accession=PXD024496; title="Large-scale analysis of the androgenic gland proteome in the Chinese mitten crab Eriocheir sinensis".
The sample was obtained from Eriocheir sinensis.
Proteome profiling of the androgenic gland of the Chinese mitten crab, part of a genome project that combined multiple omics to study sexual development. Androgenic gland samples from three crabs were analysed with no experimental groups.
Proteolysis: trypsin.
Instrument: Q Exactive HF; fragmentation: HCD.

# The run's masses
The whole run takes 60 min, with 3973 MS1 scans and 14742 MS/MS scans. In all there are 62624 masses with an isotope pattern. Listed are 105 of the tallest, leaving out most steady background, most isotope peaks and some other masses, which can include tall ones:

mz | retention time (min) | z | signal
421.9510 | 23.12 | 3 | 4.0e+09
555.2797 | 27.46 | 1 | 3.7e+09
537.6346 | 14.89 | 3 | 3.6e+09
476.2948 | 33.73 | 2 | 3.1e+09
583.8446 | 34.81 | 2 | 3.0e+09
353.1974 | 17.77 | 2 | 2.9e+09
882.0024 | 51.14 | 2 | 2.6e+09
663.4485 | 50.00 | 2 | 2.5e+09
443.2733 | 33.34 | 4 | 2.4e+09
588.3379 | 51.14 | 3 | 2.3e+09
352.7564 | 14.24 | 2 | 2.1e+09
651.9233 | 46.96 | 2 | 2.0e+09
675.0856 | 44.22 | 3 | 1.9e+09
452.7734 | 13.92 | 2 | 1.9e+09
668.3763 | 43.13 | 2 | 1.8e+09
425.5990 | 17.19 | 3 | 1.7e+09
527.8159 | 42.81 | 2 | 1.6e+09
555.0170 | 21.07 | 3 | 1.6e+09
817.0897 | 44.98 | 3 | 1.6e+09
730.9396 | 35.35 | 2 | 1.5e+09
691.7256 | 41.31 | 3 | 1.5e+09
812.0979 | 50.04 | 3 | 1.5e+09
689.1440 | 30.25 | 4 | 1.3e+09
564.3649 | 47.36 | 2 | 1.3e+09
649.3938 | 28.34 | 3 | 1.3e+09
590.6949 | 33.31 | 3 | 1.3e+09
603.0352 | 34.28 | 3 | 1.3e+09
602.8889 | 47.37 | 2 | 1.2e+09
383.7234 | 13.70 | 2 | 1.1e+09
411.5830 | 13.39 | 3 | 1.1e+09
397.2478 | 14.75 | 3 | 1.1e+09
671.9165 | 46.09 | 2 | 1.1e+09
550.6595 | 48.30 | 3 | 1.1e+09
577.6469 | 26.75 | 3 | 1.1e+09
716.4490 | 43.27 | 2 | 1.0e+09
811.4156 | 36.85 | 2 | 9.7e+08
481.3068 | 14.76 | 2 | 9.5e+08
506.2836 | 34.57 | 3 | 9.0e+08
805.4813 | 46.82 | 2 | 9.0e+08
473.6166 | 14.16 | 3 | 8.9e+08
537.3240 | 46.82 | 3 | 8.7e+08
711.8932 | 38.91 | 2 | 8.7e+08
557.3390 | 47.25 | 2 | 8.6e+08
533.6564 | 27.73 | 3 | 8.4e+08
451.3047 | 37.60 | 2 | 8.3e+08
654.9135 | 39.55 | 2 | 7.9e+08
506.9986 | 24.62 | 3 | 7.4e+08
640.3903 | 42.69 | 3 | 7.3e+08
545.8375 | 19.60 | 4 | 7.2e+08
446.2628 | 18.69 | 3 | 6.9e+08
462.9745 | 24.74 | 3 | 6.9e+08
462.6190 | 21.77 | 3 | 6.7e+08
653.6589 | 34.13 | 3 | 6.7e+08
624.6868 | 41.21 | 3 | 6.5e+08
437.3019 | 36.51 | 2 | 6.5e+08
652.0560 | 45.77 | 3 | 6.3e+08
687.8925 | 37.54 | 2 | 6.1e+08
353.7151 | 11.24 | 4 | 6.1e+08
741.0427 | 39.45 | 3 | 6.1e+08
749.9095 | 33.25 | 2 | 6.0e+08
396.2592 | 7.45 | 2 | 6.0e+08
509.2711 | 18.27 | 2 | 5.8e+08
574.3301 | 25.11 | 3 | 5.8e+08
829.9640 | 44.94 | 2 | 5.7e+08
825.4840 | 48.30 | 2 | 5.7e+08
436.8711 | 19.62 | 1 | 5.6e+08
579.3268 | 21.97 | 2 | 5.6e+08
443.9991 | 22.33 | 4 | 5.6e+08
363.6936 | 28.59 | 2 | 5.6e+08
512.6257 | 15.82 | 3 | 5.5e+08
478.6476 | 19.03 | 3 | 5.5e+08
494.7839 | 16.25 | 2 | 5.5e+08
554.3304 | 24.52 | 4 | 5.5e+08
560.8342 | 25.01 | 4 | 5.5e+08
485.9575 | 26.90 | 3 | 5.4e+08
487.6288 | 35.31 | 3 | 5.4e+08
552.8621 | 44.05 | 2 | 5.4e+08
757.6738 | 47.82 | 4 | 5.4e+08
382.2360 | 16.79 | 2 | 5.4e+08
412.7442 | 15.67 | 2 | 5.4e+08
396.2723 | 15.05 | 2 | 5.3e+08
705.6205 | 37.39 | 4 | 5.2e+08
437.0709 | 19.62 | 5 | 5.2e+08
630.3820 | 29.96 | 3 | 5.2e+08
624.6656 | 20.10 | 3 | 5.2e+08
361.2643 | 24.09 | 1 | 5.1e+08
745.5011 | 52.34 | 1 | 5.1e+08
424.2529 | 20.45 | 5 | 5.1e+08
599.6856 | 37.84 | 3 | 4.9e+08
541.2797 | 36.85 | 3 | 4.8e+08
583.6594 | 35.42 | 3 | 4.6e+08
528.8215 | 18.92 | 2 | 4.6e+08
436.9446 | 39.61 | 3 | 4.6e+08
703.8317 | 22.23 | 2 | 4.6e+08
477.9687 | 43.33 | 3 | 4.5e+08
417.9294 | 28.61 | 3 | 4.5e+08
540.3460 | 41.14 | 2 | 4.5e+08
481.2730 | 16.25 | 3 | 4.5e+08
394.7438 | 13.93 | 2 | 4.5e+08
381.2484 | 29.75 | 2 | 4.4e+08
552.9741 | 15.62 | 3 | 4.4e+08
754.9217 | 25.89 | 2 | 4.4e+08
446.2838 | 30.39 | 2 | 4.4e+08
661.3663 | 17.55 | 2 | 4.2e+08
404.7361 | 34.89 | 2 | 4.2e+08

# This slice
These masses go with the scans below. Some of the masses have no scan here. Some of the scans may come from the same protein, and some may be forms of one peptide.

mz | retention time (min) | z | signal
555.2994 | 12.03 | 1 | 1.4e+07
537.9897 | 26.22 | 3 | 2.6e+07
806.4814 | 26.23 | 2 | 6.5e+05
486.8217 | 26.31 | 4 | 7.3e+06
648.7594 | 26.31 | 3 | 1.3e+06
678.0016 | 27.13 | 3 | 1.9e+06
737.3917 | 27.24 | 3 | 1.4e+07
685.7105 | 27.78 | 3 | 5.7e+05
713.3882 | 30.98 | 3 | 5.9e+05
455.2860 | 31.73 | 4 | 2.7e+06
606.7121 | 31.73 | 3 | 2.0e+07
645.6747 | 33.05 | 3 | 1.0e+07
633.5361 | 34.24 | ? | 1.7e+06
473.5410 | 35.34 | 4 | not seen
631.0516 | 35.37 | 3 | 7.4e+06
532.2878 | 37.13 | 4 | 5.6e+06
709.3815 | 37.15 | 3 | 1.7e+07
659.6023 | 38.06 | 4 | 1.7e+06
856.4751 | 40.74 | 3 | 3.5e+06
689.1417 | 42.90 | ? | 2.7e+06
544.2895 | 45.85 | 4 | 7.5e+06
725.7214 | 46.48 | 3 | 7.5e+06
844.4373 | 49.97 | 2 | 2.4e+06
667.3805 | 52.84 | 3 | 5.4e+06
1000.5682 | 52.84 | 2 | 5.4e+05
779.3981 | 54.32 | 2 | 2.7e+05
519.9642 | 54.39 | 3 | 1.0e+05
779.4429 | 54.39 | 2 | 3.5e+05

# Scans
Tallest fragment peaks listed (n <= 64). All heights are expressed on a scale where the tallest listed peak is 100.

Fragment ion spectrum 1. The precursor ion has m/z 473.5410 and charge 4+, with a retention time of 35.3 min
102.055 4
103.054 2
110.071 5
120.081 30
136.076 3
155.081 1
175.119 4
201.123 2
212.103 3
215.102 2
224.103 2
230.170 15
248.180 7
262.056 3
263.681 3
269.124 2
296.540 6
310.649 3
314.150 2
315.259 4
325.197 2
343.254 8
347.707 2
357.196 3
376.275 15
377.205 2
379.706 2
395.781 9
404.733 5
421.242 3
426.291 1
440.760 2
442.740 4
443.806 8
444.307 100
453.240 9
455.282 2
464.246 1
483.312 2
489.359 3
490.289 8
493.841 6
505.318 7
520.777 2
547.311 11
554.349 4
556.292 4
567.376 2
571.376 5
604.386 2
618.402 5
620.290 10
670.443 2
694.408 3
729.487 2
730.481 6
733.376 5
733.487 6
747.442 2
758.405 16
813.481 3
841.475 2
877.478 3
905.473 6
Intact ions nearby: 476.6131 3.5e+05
Interpreted peaks: 376.28 y1 | 395.78 y3^2+ | 444.31 y4^2+ | 296.54 y4^3+ | 493.84 y5^2+ | 567.38 y6^2+ | 343.25 b1 | 490.29 b2 | 547.31 b3 | 758.41 b5 | 905.47 b6 | 426.29 b2-CH4SO | 483.31 b3-CH4SO | 694.41 b5-CH4SO | 841.48 b6-CH4SO | 315.26 a1 | 877.48 a6 | 155.08 int GP | 212.10 int PN | 269.12 int GPN | 120.08 F immonium | 230.17 intact tag
First choice: (tmt)-IM(ox)GPNFVPGK(tmt)K(tmt) (99%)

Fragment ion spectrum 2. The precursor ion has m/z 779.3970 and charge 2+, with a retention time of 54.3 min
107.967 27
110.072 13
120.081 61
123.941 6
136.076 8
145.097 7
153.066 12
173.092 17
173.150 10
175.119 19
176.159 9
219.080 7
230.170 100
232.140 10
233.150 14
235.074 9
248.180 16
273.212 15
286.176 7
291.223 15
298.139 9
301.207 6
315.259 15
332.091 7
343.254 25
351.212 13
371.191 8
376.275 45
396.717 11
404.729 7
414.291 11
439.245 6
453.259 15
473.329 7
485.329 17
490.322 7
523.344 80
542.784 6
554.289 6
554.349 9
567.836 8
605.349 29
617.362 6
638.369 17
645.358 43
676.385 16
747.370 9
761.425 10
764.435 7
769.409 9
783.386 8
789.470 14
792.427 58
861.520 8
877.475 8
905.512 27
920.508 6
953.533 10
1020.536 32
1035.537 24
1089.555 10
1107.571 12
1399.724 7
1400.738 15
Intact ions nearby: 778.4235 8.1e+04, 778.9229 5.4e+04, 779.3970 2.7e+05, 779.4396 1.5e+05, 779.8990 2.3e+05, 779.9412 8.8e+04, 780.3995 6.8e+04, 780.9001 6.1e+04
Interpreted peaks: 233.15 y2 | 343.25 b1 | 414.29 b2 | 485.33 b3 | 645.36 b4 | 792.43 b5 | 905.51 b6 | 1020.54 b7 | 1107.57 b8 | 286.18 y3-H2O | 1089.56 b8-H2O | 315.26 a1 | 617.36 a4 | 764.44 a5 | 120.08 F immonium | 230.17 intact tag
First choice: (tmt)-LAAC(cam)FLDSM(ox)ATL (99%)

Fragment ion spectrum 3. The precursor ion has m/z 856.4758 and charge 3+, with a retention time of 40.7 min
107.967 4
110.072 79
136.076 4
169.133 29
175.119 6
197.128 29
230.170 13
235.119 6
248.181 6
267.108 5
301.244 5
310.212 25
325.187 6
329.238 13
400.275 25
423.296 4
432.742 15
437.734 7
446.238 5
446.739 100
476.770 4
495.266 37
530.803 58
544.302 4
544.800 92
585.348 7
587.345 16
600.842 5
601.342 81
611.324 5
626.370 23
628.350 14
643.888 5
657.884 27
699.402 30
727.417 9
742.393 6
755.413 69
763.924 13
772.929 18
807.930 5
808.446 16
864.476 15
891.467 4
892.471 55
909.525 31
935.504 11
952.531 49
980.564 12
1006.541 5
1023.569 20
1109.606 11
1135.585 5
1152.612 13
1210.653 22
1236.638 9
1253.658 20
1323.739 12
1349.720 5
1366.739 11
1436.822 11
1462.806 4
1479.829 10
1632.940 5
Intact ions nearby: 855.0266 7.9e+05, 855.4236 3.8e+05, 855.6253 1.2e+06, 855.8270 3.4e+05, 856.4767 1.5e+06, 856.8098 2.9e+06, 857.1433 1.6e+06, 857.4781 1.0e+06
Interpreted peaks: 175.12 y1 | 952.53 y9 | 476.77 y9^2+ | 1023.57 y10 | 935.50 y9-NH3 | 1006.54 y10-NH3 | 1152.61 b20-NH3^2+ | 110.07 H immonium | 230.17 intact tag
First choice: (tmt)-GVPQIEVTFDIDANGIVHVSAR selected as M+1 (40%); another sequence or form (60%)

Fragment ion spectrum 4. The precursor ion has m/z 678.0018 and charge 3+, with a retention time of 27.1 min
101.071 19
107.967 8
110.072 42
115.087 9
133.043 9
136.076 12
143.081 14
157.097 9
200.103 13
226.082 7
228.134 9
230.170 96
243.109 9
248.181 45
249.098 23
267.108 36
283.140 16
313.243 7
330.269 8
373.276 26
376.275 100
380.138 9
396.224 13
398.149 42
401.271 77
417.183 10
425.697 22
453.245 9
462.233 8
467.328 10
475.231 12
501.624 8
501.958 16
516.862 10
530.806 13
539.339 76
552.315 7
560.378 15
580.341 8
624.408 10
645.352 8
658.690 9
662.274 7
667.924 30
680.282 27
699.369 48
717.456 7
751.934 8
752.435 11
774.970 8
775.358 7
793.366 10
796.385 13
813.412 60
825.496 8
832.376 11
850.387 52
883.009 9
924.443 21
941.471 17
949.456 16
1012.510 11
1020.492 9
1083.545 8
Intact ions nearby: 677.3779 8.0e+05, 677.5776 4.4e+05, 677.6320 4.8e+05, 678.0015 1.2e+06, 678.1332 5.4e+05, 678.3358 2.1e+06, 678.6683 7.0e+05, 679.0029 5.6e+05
Interpreted peaks: 376.28 y1 | 539.34 y2 | 699.37 y3 | 813.41 y4 | 941.47 y5 | 1012.51 y6 | 1083.55 y7 | 267.11 b2 | 398.15 b3 | 680.28 b6 | 793.37 b7 | 850.39 b8 | 425.70 b8^2+ | 949.46 b9 | 475.23 b9^2+ | 1020.49 b10 | 796.39 y4-NH3 | 924.44 y5-NH3 | 249.10 b2-H2O | 380.14 b3-H2O | 662.27 b6-H2O | 775.36 b7-H2O | 832.38 b8-H2O | 417.18 b8-NH3^2+ | 115.09 int AA-CO | 143.08 int AA | 157.10 int GV | 200.10 int AQ | 228.13 int NI | 243.11 int QN | 283.14 int PAN | 396.22 int PANI | 453.25 int PANIG | 552.32 int PANIGV | 101.07 Q immonium | 110.07 H immonium | 133.04 C(cam) immonium | 136.08 Y immonium | 230.17 intact tag
First choice: EHMPANIGVAAQNC(cam)YK(tmt) (99%)

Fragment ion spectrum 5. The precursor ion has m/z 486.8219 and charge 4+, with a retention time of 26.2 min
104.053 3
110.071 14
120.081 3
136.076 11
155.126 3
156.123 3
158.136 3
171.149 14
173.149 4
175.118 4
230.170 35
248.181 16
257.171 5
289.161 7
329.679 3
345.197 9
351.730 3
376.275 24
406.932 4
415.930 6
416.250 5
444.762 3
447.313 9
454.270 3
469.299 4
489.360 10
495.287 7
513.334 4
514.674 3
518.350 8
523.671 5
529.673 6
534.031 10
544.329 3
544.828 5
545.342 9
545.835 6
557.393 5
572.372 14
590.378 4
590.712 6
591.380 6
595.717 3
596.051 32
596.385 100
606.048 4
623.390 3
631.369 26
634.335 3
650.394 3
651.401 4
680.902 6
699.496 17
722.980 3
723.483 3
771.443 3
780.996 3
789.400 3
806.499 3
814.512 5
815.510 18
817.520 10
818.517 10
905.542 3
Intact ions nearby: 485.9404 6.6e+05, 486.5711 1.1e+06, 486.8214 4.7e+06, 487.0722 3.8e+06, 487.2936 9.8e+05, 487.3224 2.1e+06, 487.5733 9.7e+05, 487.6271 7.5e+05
Interpreted peaks: 376.28 y1 | 489.36 y2 | 699.50 y4 | 557.39 y6^2+ | 534.03 y8^3+ | 345.20 b1 | 351.73 b2^2+ | 416.25 b3^2+ | 444.76 b4^2+ | 623.39 b5^2+ | 415.93 b5^3+ | 523.67 b8^3+ | 230.17 intact tag
First choice: (tmt)-DK(tmt)EGK(tmt)PLLK(tmt) (99%)

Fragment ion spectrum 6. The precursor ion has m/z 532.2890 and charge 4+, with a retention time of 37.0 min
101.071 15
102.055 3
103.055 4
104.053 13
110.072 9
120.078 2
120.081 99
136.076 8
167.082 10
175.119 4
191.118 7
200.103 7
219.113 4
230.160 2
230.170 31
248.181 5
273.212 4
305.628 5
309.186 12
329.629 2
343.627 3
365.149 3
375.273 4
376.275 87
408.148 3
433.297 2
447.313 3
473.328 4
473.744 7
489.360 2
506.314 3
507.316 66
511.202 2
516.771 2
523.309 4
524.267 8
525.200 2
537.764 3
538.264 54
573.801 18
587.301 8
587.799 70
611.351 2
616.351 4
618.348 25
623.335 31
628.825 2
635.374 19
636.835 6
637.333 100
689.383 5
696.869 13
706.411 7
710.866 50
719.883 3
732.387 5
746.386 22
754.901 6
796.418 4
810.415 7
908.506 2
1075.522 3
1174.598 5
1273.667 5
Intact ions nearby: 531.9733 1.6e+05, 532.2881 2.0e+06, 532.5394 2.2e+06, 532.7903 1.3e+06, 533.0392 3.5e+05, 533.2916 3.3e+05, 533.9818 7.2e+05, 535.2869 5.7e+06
Interpreted peaks: 376.28 y1 | 507.32 y2 | 635.37 y3 | 706.41 y4 | 473.74 b6^2+ | 1075.52 b7 | 538.26 b7^2+ | 1174.60 b8 | 587.80 b8^2+ | 1273.67 b9 | 637.33 b9^2+ | 710.87 b10^2+ | 746.39 b11^2+ | 810.42 b12^2+ | 618.35 y3-NH3 | 689.38 y4-NH3 | 696.87 y10-H2O^2+ | 628.83 b9-NH3^2+ | 191.12 int FA-CO | 200.10 int AQ | 219.11 int FA | 101.07 Q immonium | 102.06 E immonium | 104.05 M immonium | 120.08 F immonium | 230.17 intact tag
First choice: (tmt)-ESNRTEEVVFAQMK(tmt) (99%)

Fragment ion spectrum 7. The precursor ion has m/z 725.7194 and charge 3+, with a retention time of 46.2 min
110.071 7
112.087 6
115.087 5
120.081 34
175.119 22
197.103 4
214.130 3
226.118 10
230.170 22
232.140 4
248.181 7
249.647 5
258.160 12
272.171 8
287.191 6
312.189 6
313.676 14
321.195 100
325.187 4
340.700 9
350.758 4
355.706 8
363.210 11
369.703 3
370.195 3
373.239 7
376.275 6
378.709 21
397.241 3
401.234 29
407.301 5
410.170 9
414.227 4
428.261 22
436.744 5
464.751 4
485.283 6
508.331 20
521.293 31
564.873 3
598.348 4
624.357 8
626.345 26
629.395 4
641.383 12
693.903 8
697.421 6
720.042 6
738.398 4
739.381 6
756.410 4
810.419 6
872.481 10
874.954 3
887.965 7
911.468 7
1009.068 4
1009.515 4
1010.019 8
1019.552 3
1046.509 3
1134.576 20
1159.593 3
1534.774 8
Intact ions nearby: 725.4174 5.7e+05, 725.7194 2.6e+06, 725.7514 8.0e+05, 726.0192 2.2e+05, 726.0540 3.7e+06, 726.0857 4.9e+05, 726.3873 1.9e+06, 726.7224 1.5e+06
Interpreted peaks: 175.12 y1 | 232.14 y2 | 428.26 y4 | 641.38 y6 | 321.20 y6^2+ | 756.41 y7 | 378.71 y7^2+ | 414.23 y8^2+ | 464.75 y9^2+ | 521.29 y10^2+ | 887.97 y16^2+ | 287.19 b1 | 401.23 b2 | 626.35 b4 | 872.48 b6 | 1019.55 b7 | 1134.58 b8 | 1534.77 b12 | 214.13 y2-H2O | 624.36 y6-NH3 | 739.38 y7-NH3 | 370.20 y7-NH3^2+ | 810.42 y8-NH3 | 911.47 y9-NH3 | 373.24 a2 | 598.35 a4 | 720.04 parent-NH3^3+ | 226.12 int PQ | 325.19 int PQV | 410.17 int FFD | 112.09 R-NH3 immonium | 120.08 F immonium | 230.17 intact tag
First choice: (tmt)-GNPQVFFDITAN(deam)GRPVGR (99%)

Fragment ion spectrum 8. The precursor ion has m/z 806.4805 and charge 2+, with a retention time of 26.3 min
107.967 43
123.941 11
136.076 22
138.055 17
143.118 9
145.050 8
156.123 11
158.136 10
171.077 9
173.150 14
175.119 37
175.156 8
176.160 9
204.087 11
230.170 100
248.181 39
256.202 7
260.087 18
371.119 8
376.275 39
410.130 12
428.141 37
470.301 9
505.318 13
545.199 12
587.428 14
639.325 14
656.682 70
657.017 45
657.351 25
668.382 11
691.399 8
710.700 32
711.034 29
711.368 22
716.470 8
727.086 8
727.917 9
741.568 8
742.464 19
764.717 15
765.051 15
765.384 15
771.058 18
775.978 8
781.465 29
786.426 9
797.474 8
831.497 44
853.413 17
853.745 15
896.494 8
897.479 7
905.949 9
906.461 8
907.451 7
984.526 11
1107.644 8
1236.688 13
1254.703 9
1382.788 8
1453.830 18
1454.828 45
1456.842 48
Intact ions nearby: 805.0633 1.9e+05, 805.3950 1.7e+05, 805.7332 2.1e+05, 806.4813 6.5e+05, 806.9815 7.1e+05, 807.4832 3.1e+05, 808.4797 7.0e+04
Interpreted peaks: 376.28 y1 | 505.32 y2 | 668.38 y3 | 781.47 y4 | 896.49 y5 | 587.43 b1 | 716.47 b2 | 831.50 b3 | 1107.64 b5 | 1236.69 b6 | 797.47 parent-H2O^2+ | 136.08 Y immonium | 230.17 intact tag
First choice: (tmt)-K(tmt)EDLYEK(tmt) (99%)

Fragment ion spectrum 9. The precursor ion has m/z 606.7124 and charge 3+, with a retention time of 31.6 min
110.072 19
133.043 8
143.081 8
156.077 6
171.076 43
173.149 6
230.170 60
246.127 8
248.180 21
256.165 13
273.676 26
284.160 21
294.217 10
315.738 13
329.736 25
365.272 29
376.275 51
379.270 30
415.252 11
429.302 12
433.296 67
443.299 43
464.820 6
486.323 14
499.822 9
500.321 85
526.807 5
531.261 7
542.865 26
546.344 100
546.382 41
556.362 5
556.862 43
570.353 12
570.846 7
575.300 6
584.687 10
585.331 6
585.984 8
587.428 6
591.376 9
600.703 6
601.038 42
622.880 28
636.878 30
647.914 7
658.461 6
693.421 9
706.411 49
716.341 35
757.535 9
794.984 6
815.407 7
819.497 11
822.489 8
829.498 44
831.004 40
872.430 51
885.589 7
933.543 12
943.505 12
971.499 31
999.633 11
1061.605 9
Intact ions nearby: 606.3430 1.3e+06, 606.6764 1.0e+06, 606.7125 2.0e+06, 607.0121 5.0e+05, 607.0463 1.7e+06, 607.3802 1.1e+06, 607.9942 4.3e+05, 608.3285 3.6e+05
Interpreted peaks: 376.28 y1 | 433.30 y2 | 546.38 y3 | 706.41 y4 | 819.50 y5 | 933.54 y6 | 1061.61 y7 | 587.43 b1 | 294.22 b1^2+ | 658.46 b2 | 329.74 b2^2+ | 757.54 b3 | 379.27 b3^2+ | 885.59 b4 | 443.30 b4^2+ | 999.63 b5 | 500.32 b5^2+ | 556.86 b6^2+ | 636.88 b7^2+ | 693.42 b8^2+ | 600.70 parent-H2O^3+ | 601.04 parent-NH3^3+ | 133.04 C(cam) immonium | 230.17 intact tag
First choice: (tmt)-K(tmt)AVQNLC(cam)LGK(tmt) (99%)

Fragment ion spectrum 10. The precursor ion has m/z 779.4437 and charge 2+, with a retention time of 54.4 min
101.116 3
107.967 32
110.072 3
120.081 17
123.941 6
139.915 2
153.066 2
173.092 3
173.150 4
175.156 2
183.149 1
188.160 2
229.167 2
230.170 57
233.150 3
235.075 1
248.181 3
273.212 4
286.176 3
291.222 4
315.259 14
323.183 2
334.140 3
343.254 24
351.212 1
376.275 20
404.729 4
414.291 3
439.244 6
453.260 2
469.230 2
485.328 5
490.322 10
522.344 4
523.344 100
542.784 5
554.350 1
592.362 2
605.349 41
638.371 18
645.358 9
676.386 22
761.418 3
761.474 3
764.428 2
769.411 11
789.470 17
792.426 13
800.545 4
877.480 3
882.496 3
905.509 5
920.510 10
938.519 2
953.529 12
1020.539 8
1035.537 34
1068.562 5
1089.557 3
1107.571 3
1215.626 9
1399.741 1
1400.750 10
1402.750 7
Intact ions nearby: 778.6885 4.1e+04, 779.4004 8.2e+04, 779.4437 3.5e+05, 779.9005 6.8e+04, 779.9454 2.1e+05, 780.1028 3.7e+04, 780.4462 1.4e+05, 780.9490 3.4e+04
Interpreted peaks: 376.28 y1 | 523.34 y2 | 638.37 y3 | 769.41 y4 | 882.50 y5 | 953.53 y6 | 1068.56 y7 | 1215.63 y8 | 343.25 b1 | 490.32 b2 | 605.35 b3 | 676.39 b4 | 789.47 b5 | 920.51 b6 | 1035.54 b7 | 315.26 a1 | 761.47 a5 | 334.14 int FDA | 120.08 F immonium | 230.17 intact tag
First choice: (tmt)-LFDAIMN(deam)FK(tmt) (99%)

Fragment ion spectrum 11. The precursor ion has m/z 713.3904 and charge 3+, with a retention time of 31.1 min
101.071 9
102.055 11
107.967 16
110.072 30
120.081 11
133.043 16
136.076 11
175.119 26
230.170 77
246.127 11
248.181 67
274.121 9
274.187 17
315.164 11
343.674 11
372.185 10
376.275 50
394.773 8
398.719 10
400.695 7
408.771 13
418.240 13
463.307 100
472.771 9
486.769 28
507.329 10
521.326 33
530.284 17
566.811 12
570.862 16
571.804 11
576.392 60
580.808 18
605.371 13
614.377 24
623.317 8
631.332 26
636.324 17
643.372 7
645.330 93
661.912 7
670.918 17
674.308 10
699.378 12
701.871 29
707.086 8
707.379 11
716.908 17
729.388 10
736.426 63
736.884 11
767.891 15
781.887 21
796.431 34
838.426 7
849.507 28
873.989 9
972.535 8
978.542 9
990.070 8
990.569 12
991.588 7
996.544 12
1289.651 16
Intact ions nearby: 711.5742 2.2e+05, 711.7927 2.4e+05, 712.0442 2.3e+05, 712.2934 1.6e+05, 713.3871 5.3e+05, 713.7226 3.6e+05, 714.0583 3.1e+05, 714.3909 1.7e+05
Interpreted peaks: 376.28 y1 | 463.31 y2 | 576.39 y3 | 736.43 y4 | 849.51 y5 | 978.54 y6 | 972.54 b7 | 486.77 b7^2+ | 530.28 b8^2+ | 580.81 b9^2+ | 1289.65 b10 | 645.33 b10^2+ | 701.87 b11^2+ | 781.89 b12^2+ | 838.43 b13^2+ | 571.80 b9-H2O^2+ | 636.32 b10-H2O^2+ | 707.38 parent-H2O^3+ | 246.13 int LC(cam)-CO | 274.12 int LC(cam) | 102.06 E immonium | 133.04 C(cam) immonium | 230.17 intact tag
First choice: (tmt)-RETVGAESTELC(cam)LSK(tmt) (99%)

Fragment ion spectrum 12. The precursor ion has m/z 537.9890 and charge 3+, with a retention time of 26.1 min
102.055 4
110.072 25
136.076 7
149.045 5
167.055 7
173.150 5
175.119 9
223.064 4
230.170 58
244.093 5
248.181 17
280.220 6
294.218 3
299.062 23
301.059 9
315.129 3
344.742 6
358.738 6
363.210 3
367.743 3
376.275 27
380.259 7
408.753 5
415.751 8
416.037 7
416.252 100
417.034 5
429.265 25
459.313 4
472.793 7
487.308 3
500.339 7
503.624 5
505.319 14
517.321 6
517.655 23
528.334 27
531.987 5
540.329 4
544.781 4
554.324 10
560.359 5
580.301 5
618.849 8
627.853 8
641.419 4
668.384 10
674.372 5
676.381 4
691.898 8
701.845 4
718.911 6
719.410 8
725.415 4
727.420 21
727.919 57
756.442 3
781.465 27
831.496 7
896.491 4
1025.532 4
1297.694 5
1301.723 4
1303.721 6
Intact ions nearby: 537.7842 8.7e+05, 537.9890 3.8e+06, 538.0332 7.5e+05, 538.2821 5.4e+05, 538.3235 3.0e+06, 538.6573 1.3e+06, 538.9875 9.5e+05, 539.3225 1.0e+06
The same neutral mass as scan 8, at another charge and at about the same time. The peaks in common include that scan's b3, y1, y2, y3, y4 and y5.
Interpreted peaks: 376.28 y1 | 505.32 y2 | 668.38 y3 | 781.47 y4 | 896.49 y5 | 1025.53 y6 | 294.22 b1^2+ | 358.74 b2^2+ | 831.50 b3 | 416.25 b3^2+ | 472.79 b4^2+ | 554.32 b5^2+ | 618.85 b6^2+ | 487.31 y2-H2O | 531.99 parent-H2O^3+ | 102.06 E immonium | 136.08 Y immonium | 230.17 intact tag
First choice: (tmt)-K(tmt)EDLYEK(tmt) (99%)

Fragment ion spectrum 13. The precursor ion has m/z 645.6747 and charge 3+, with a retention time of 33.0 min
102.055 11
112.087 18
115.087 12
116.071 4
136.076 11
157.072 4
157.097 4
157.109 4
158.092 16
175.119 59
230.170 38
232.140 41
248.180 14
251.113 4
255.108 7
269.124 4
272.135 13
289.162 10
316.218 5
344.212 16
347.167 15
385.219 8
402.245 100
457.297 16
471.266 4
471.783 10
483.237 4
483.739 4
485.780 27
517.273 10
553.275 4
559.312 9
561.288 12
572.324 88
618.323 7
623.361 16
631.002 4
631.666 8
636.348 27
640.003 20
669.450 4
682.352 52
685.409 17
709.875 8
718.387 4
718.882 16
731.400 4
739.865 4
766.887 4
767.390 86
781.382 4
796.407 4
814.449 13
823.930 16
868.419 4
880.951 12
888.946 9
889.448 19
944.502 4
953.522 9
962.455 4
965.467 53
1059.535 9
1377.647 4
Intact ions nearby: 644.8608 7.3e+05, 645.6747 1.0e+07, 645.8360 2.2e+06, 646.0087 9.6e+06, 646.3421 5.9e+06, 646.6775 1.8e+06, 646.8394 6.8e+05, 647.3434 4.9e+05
Interpreted peaks: 175.12 y1 | 289.16 y2 | 402.25 y3 | 517.27 y4 | 618.32 y5 | 781.38 y6 | 868.42 y7 | 965.47 y8 | 483.24 y8^2+ | 561.29 y9^2+ | 682.35 y11^2+ | 739.87 y12^2+ | 796.41 y13^2+ | 344.21 b1 | 457.30 b2 | 572.32 b3 | 685.41 b4 | 814.45 b5 | 485.78 b6^2+ | 709.88 b10^2+ | 767.39 b11^2+ | 823.93 b12^2+ | 880.95 b13^2+ | 157.11 y1-H2O | 158.09 y1-NH3 | 272.14 y2-NH3 | 385.22 y3-NH3 | 953.52 b6-NH3 | 316.22 a1 | 640.00 parent-NH3^3+ | 102.06 E immonium | 112.09 R-NH3 immonium | 136.08 Y immonium | 230.17 intact tag | 483.74 y8^2+ M+1
First choice: (tmt)-NLDIERPSYTN(deam)LNR (99%)

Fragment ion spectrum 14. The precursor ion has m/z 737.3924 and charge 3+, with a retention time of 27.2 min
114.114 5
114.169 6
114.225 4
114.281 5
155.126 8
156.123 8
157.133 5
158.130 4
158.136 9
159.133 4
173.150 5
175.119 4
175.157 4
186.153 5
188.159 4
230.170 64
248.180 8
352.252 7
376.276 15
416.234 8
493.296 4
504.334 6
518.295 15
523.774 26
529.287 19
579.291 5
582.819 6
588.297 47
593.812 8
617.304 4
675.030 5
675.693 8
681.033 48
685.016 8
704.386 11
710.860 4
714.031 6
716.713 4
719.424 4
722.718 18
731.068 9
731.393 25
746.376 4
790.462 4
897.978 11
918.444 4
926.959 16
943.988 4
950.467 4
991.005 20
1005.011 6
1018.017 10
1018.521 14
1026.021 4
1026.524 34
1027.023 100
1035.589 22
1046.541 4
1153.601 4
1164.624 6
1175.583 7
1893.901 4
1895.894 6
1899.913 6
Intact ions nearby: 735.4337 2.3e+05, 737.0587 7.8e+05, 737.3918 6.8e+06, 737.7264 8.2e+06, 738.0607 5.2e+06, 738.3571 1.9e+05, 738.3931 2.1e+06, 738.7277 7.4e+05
Interpreted peaks: none
First choice: unknown

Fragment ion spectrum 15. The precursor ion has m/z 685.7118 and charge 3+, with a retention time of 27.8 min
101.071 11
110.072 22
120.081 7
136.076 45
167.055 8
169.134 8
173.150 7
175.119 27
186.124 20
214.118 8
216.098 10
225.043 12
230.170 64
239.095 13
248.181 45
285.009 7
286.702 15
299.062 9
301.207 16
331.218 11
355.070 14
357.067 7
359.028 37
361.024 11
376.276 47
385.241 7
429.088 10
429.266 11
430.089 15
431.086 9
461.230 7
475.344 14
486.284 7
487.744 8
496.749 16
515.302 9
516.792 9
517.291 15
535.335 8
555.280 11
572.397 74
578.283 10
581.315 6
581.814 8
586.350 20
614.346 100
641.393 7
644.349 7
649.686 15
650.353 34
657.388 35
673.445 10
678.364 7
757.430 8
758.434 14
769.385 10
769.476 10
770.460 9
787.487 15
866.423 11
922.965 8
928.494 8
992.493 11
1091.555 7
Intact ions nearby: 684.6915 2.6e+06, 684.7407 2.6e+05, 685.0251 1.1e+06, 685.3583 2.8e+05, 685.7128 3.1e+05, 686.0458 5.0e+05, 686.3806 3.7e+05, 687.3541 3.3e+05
Interpreted peaks: 376.28 y1 | 475.34 y2 | 572.40 y3 | 286.70 y3^2+ | 673.45 y4 | 787.49 y5 | 461.23 b6^2+ | 992.49 b7 | 496.75 b7^2+ | 578.28 b8^2+ | 769.48 y5-H2O | 770.46 y5-NH3 | 385.24 y5-H2O^2+ | 928.49 b7-CH4SO | 487.74 b7-H2O^2+ | 1091.56 b8-CH4SO | 136.08 Y immonium | 230.17 intact tag
First choice: M(ox)K(tmt)ETGEAYLNTPVK(tmt) (99%)

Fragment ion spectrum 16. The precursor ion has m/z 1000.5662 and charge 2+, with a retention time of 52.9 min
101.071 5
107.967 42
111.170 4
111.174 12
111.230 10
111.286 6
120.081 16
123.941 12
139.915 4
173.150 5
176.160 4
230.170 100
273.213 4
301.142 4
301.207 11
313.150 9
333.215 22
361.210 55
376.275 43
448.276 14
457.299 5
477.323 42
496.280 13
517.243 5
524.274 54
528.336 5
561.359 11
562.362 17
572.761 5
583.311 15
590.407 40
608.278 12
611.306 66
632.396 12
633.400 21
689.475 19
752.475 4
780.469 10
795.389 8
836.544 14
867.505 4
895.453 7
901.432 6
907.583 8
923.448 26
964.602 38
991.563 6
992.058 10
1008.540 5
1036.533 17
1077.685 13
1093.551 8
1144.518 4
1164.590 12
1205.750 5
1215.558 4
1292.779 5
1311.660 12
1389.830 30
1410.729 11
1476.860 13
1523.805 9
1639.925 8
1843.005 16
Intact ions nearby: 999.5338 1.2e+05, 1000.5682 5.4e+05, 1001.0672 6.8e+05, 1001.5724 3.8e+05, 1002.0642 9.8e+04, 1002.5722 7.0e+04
Interpreted peaks: 376.28 y1 | 477.32 y2 | 590.41 y3 | 689.48 y4 | 836.54 y5 | 907.58 y6 | 964.60 y7 | 1077.69 y8 | 1205.75 y9 | 1292.78 y10 | 1389.83 y11 | 1476.86 y12 | 1639.93 y13 | 361.21 b1 | 524.27 b2 | 611.31 b3 | 795.39 b5 | 923.45 b6 | 1036.53 b7 | 1093.55 b8 | 1164.59 b9 | 1311.66 b10 | 1410.73 b11 | 1523.81 b12 | 333.22 a1 | 496.28 a2 | 583.31 a3 | 895.45 a6 | 1008.54 a7 | 991.56 parent-H2O^2+ | 992.06 parent-NH3^2+ | 313.15 int PSQ | 101.07 Q immonium | 120.08 F immonium | 230.17 intact tag
First choice: (tmt)-MYSPSQIGAFVLTK(tmt) (99%)

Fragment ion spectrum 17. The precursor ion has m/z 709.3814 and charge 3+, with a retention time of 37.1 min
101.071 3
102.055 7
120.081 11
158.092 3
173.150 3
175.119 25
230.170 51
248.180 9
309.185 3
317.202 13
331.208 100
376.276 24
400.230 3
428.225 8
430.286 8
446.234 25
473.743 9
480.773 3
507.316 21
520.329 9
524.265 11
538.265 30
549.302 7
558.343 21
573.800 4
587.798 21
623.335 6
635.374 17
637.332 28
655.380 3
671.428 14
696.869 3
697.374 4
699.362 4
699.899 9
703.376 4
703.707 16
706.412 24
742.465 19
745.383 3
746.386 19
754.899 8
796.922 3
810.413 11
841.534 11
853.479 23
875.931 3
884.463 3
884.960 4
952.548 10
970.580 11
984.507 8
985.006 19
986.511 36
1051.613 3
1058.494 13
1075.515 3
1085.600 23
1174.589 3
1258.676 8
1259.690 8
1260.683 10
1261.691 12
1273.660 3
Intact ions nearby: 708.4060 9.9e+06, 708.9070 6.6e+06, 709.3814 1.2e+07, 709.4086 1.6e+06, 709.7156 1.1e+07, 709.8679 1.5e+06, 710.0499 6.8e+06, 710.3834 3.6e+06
Same neutral mass as scan 6, at another charge and at about the same time. Recurring here: scan 6's b9, b9^2+, b11^2+, b12^2+, y1, y2, y3 and y4.
Interpreted peaks: 376.28 y1 | 507.32 y2 | 635.37 y3 | 706.41 y4 | 853.48 y5 | 952.55 y6 | 1051.61 y7 | 884.46 y13^2+ | 473.74 b6^2+ | 1075.52 b7 | 538.27 b7^2+ | 1174.59 b8 | 587.80 b8^2+ | 1273.66 b9 | 637.33 b9^2+ | 746.39 b11^2+ | 810.41 b12^2+ | 875.93 b13^2+ | 696.87 y10-H2O^2+ | 699.36 b4-NH3 | 1058.49 b7-NH3 | 703.38 parent-H2O^3+ | 703.71 parent-NH3^3+ | 101.07 Q immonium | 102.06 E immonium | 120.08 F immonium | 230.17 intact tag | 697.37 y10-H2O^2+ M+1 | 884.96 y13^2+ M+1
First choice: (tmt)-ESNRTEEVVFAQMK(tmt) (99%)

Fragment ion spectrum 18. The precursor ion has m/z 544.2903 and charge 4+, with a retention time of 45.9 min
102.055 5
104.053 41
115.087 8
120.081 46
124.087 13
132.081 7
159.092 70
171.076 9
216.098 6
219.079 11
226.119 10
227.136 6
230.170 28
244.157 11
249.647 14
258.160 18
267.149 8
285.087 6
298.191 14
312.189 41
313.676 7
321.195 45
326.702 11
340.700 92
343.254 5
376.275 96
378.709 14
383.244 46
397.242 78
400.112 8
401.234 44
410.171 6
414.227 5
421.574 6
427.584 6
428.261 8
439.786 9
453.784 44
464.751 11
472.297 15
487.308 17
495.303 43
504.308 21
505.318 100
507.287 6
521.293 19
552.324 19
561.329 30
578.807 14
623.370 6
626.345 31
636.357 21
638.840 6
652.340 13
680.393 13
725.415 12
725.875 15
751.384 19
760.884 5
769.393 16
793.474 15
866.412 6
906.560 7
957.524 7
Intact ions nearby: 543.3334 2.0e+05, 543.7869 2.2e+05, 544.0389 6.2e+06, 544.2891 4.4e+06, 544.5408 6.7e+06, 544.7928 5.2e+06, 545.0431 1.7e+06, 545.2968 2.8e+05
Interpreted peaks: 428.26 y4 | 321.20 y6^2+ | 401.23 b2 | 626.35 b4 | 725.42 b5 | 120.08 F immonium | 230.17 intact tag
First choice: (tmt)-GNPQVFFDITANGRPVGR (45%); another sequence or form (55%)

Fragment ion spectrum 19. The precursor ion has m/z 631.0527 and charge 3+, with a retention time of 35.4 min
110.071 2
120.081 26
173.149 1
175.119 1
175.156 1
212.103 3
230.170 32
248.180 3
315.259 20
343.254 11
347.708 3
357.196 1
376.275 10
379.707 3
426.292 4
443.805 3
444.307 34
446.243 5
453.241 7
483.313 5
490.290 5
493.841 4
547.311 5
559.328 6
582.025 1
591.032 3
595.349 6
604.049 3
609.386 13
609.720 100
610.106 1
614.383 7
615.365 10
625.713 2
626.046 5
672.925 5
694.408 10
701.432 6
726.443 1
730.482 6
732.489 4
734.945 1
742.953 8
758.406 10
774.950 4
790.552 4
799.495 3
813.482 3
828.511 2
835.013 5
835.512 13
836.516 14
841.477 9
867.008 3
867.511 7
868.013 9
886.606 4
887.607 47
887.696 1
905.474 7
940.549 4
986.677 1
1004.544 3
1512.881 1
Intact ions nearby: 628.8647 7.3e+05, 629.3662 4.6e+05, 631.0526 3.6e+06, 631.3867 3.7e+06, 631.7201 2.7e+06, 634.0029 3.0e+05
Same neutral mass as scan 1, at another charge and at about the same time. Shared peaks include scan 1's b1, b2, b3, b5, b6, y1, y4^2+ and y5^2+.
Interpreted peaks: 376.28 y1 | 790.55 y3 | 887.61 y4 | 444.31 y4^2+ | 986.68 y5 | 493.84 y5^2+ | 672.93 y8^2+ | 701.43 y9^2+ | 774.95 y10^2+ | 343.25 b1 | 490.29 b2 | 547.31 b3 | 758.41 b5 | 905.47 b6 | 1004.54 b7 | 742.95 y10-CH4SO^2+ | 426.29 b2-CH4SO | 483.31 b3-CH4SO | 694.41 b5-CH4SO | 841.48 b6-CH4SO | 940.55 b7-CH4SO | 315.26 a1 | 609.72 parent-CH4SO^3+ | 120.08 F immonium | 230.17 intact tag
First choice: (tmt)-IM(ox)GPNFVPGK(tmt)K(tmt) (99%)

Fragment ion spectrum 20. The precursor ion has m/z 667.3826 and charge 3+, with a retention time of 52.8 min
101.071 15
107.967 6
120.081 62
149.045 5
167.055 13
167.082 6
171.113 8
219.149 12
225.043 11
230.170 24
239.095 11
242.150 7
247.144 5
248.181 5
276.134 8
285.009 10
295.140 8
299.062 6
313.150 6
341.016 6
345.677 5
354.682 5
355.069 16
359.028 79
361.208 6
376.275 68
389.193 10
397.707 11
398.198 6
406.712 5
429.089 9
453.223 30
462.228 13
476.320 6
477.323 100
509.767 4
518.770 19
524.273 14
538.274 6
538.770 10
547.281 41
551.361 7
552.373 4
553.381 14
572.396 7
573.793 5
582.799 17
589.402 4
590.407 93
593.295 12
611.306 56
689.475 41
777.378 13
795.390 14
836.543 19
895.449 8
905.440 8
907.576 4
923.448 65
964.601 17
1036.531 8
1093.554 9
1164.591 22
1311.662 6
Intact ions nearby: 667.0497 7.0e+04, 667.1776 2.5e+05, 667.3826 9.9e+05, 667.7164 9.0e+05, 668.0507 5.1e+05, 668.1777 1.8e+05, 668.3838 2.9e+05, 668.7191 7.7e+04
Same neutral mass as scan 16, at another charge and at about the same time. The peaks in common include scan 16's b10, y1, y2, y3, y4, y5, y6 and y7.
Interpreted peaks: 376.28 y1 | 477.32 y2 | 590.41 y3 | 689.48 y4 | 836.54 y5 | 907.58 y6 | 964.60 y7 | 361.21 b1 | 524.27 b2 | 611.31 b3 | 795.39 b5 | 923.45 b6 | 1036.53 b7 | 1093.55 b8 | 1164.59 b9 | 1311.66 b10 | 572.40 y3-H2O | 593.30 b3-H2O | 777.38 b5-H2O | 905.44 b6-H2O | 895.45 a6 | 171.11 int IG | 219.15 int FV-CO | 242.15 int QI | 247.14 int FV | 276.13 int GAF | 295.14 int PSQ-H2O | 313.15 int PSQ | 101.07 Q immonium | 120.08 F immonium | 230.17 intact tag
First choice: (tmt)-MYSPSQIGAFVLTK(tmt) (99%)

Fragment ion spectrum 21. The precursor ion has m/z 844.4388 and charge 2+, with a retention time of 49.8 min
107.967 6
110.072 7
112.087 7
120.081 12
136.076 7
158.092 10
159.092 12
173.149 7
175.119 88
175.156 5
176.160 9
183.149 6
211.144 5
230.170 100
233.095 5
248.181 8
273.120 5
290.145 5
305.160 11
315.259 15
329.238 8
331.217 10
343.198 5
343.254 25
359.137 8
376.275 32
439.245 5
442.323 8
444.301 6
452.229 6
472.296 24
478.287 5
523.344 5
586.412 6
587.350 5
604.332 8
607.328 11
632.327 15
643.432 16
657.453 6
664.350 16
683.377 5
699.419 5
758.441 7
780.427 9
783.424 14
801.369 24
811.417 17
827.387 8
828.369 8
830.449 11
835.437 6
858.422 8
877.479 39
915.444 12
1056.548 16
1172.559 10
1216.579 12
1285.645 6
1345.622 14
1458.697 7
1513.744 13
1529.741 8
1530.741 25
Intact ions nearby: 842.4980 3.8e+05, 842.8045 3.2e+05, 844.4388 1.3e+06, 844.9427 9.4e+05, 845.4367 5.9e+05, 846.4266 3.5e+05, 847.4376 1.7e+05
Interpreted peaks: 376.28 y1 | 523.34 y2 | 683.38 y3 | 780.43 y4 | 877.48 y5 | 439.25 y5^2+ | 331.22 b1 | 478.29 b2 | 607.33 b3 | 664.35 b4 | 811.42 b5 | 783.42 a5 | 835.44 parent-H2O^2+ | 120.08 F immonium | 230.17 intact tag
First choice: (tmt)-TFEGFPPC(cam)FK(tmt) (90%)

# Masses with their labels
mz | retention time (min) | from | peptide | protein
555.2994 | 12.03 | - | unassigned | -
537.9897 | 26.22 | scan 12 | (tmt)-K(tmt)EDLYEK(tmt) | EF2
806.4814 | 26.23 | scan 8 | (tmt)-K(tmt)EDLYEK(tmt) | EF2
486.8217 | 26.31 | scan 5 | (tmt)-DK(tmt)EGK(tmt)PLLK(tmt) | EF2
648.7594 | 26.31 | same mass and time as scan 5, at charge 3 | (tmt)-DK(tmt)EGK(tmt)PLLK(tmt) | EF2
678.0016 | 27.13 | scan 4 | EHMPANIGVAAQNC(cam)YK(tmt) | Triosephosphate isomerase (E2IQA7)
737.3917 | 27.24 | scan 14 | unassigned | -
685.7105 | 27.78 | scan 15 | M(ox)K(tmt)ETGEAYLNTPVK(tmt) | HSP70
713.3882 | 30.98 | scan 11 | (tmt)-RETVGAESTELC(cam)LSK(tmt) | EF2
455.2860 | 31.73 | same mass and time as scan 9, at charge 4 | (tmt)-K(tmt)AVQNLC(cam)LGK(tmt) | SCPb
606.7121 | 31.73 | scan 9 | (tmt)-K(tmt)AVQNLC(cam)LGK(tmt) | SCPb
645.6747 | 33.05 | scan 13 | (tmt)-NLDIERPSYTN(deam)LNR | a variant or close relative of TUBA
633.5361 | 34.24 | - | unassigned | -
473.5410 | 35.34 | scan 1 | (tmt)-IM(ox)GPNFVPGK(tmt)K(tmt) | EF2
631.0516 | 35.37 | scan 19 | (tmt)-IM(ox)GPNFVPGK(tmt)K(tmt) | EF2
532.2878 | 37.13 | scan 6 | (tmt)-ESNRTEEVVFAQMK(tmt) | Triosephosphate isomerase (E2IQA7)
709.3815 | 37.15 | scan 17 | (tmt)-ESNRTEEVVFAQMK(tmt) | Triosephosphate isomerase (E2IQA7)
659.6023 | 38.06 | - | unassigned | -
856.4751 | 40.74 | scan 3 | (tmt)-GVPQIEVTFDIDANGIVHVSAR selected as M+1 (only a guess) | HSP70, if the peptide is right
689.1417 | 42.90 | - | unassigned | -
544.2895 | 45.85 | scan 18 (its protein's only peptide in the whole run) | (tmt)-GNPQVFFDITANGRPVGR (only a guess) | Peptidyl-prolyl cis-trans isomerase (F5ANJ0), if the peptide is right (rests on one peptide)
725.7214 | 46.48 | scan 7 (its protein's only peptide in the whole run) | (tmt)-GNPQVFFDITAN(deam)GRPVGR | Peptidyl-prolyl cis-trans isomerase (F5ANJ0) (rests on one peptide)
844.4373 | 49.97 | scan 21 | (tmt)-TFEGFPPC(cam)FK(tmt) | SCPb
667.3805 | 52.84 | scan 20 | (tmt)-MYSPSQIGAFVLTK(tmt) | HSP70
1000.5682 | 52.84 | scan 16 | (tmt)-MYSPSQIGAFVLTK(tmt) | HSP70
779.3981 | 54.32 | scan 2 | (tmt)-LAAC(cam)FLDSM(ox)ATL | PYGM of Oryctolagus cuniculus, a contaminant
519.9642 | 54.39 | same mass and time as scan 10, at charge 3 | (tmt)-LFDAIMN(deam)FK(tmt) | EF2
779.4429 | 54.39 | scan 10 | (tmt)-LFDAIMN(deam)FK(tmt) | EF2

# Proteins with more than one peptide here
- Scans 1, 5, 8, 10, 11, 12 and 19: 5 peptides of Elongation factor 2 (EF2, I0CF14, Eriocheir sinensis). These scans cover residues 286-294, 315-323, 415-431 and 566-580 of its 846 residues.
- Scans 4, 6 and 17: 2 peptides of Triosephosphate isomerase (E2IQA7, Eriocheir sinensis). These scans cover residues 53-68 and 135-148 of its 248 residues.
- Scans 9 and 21: 2 peptides of Sarcoplasmic calcium-binding protein variant b (SCPb, A0A0B5JGW7, Eriocheir sinensis). These scans cover residues 84-103 of its 193 residues.
- Scans 15, 16 and 20: 2 peptides of Heat shock protein 70 (HSP70, A0A158SHM0, Eriocheir sinensis). These scans cover residues 157-184 of its 677 residues. Scan 3 may belong here too.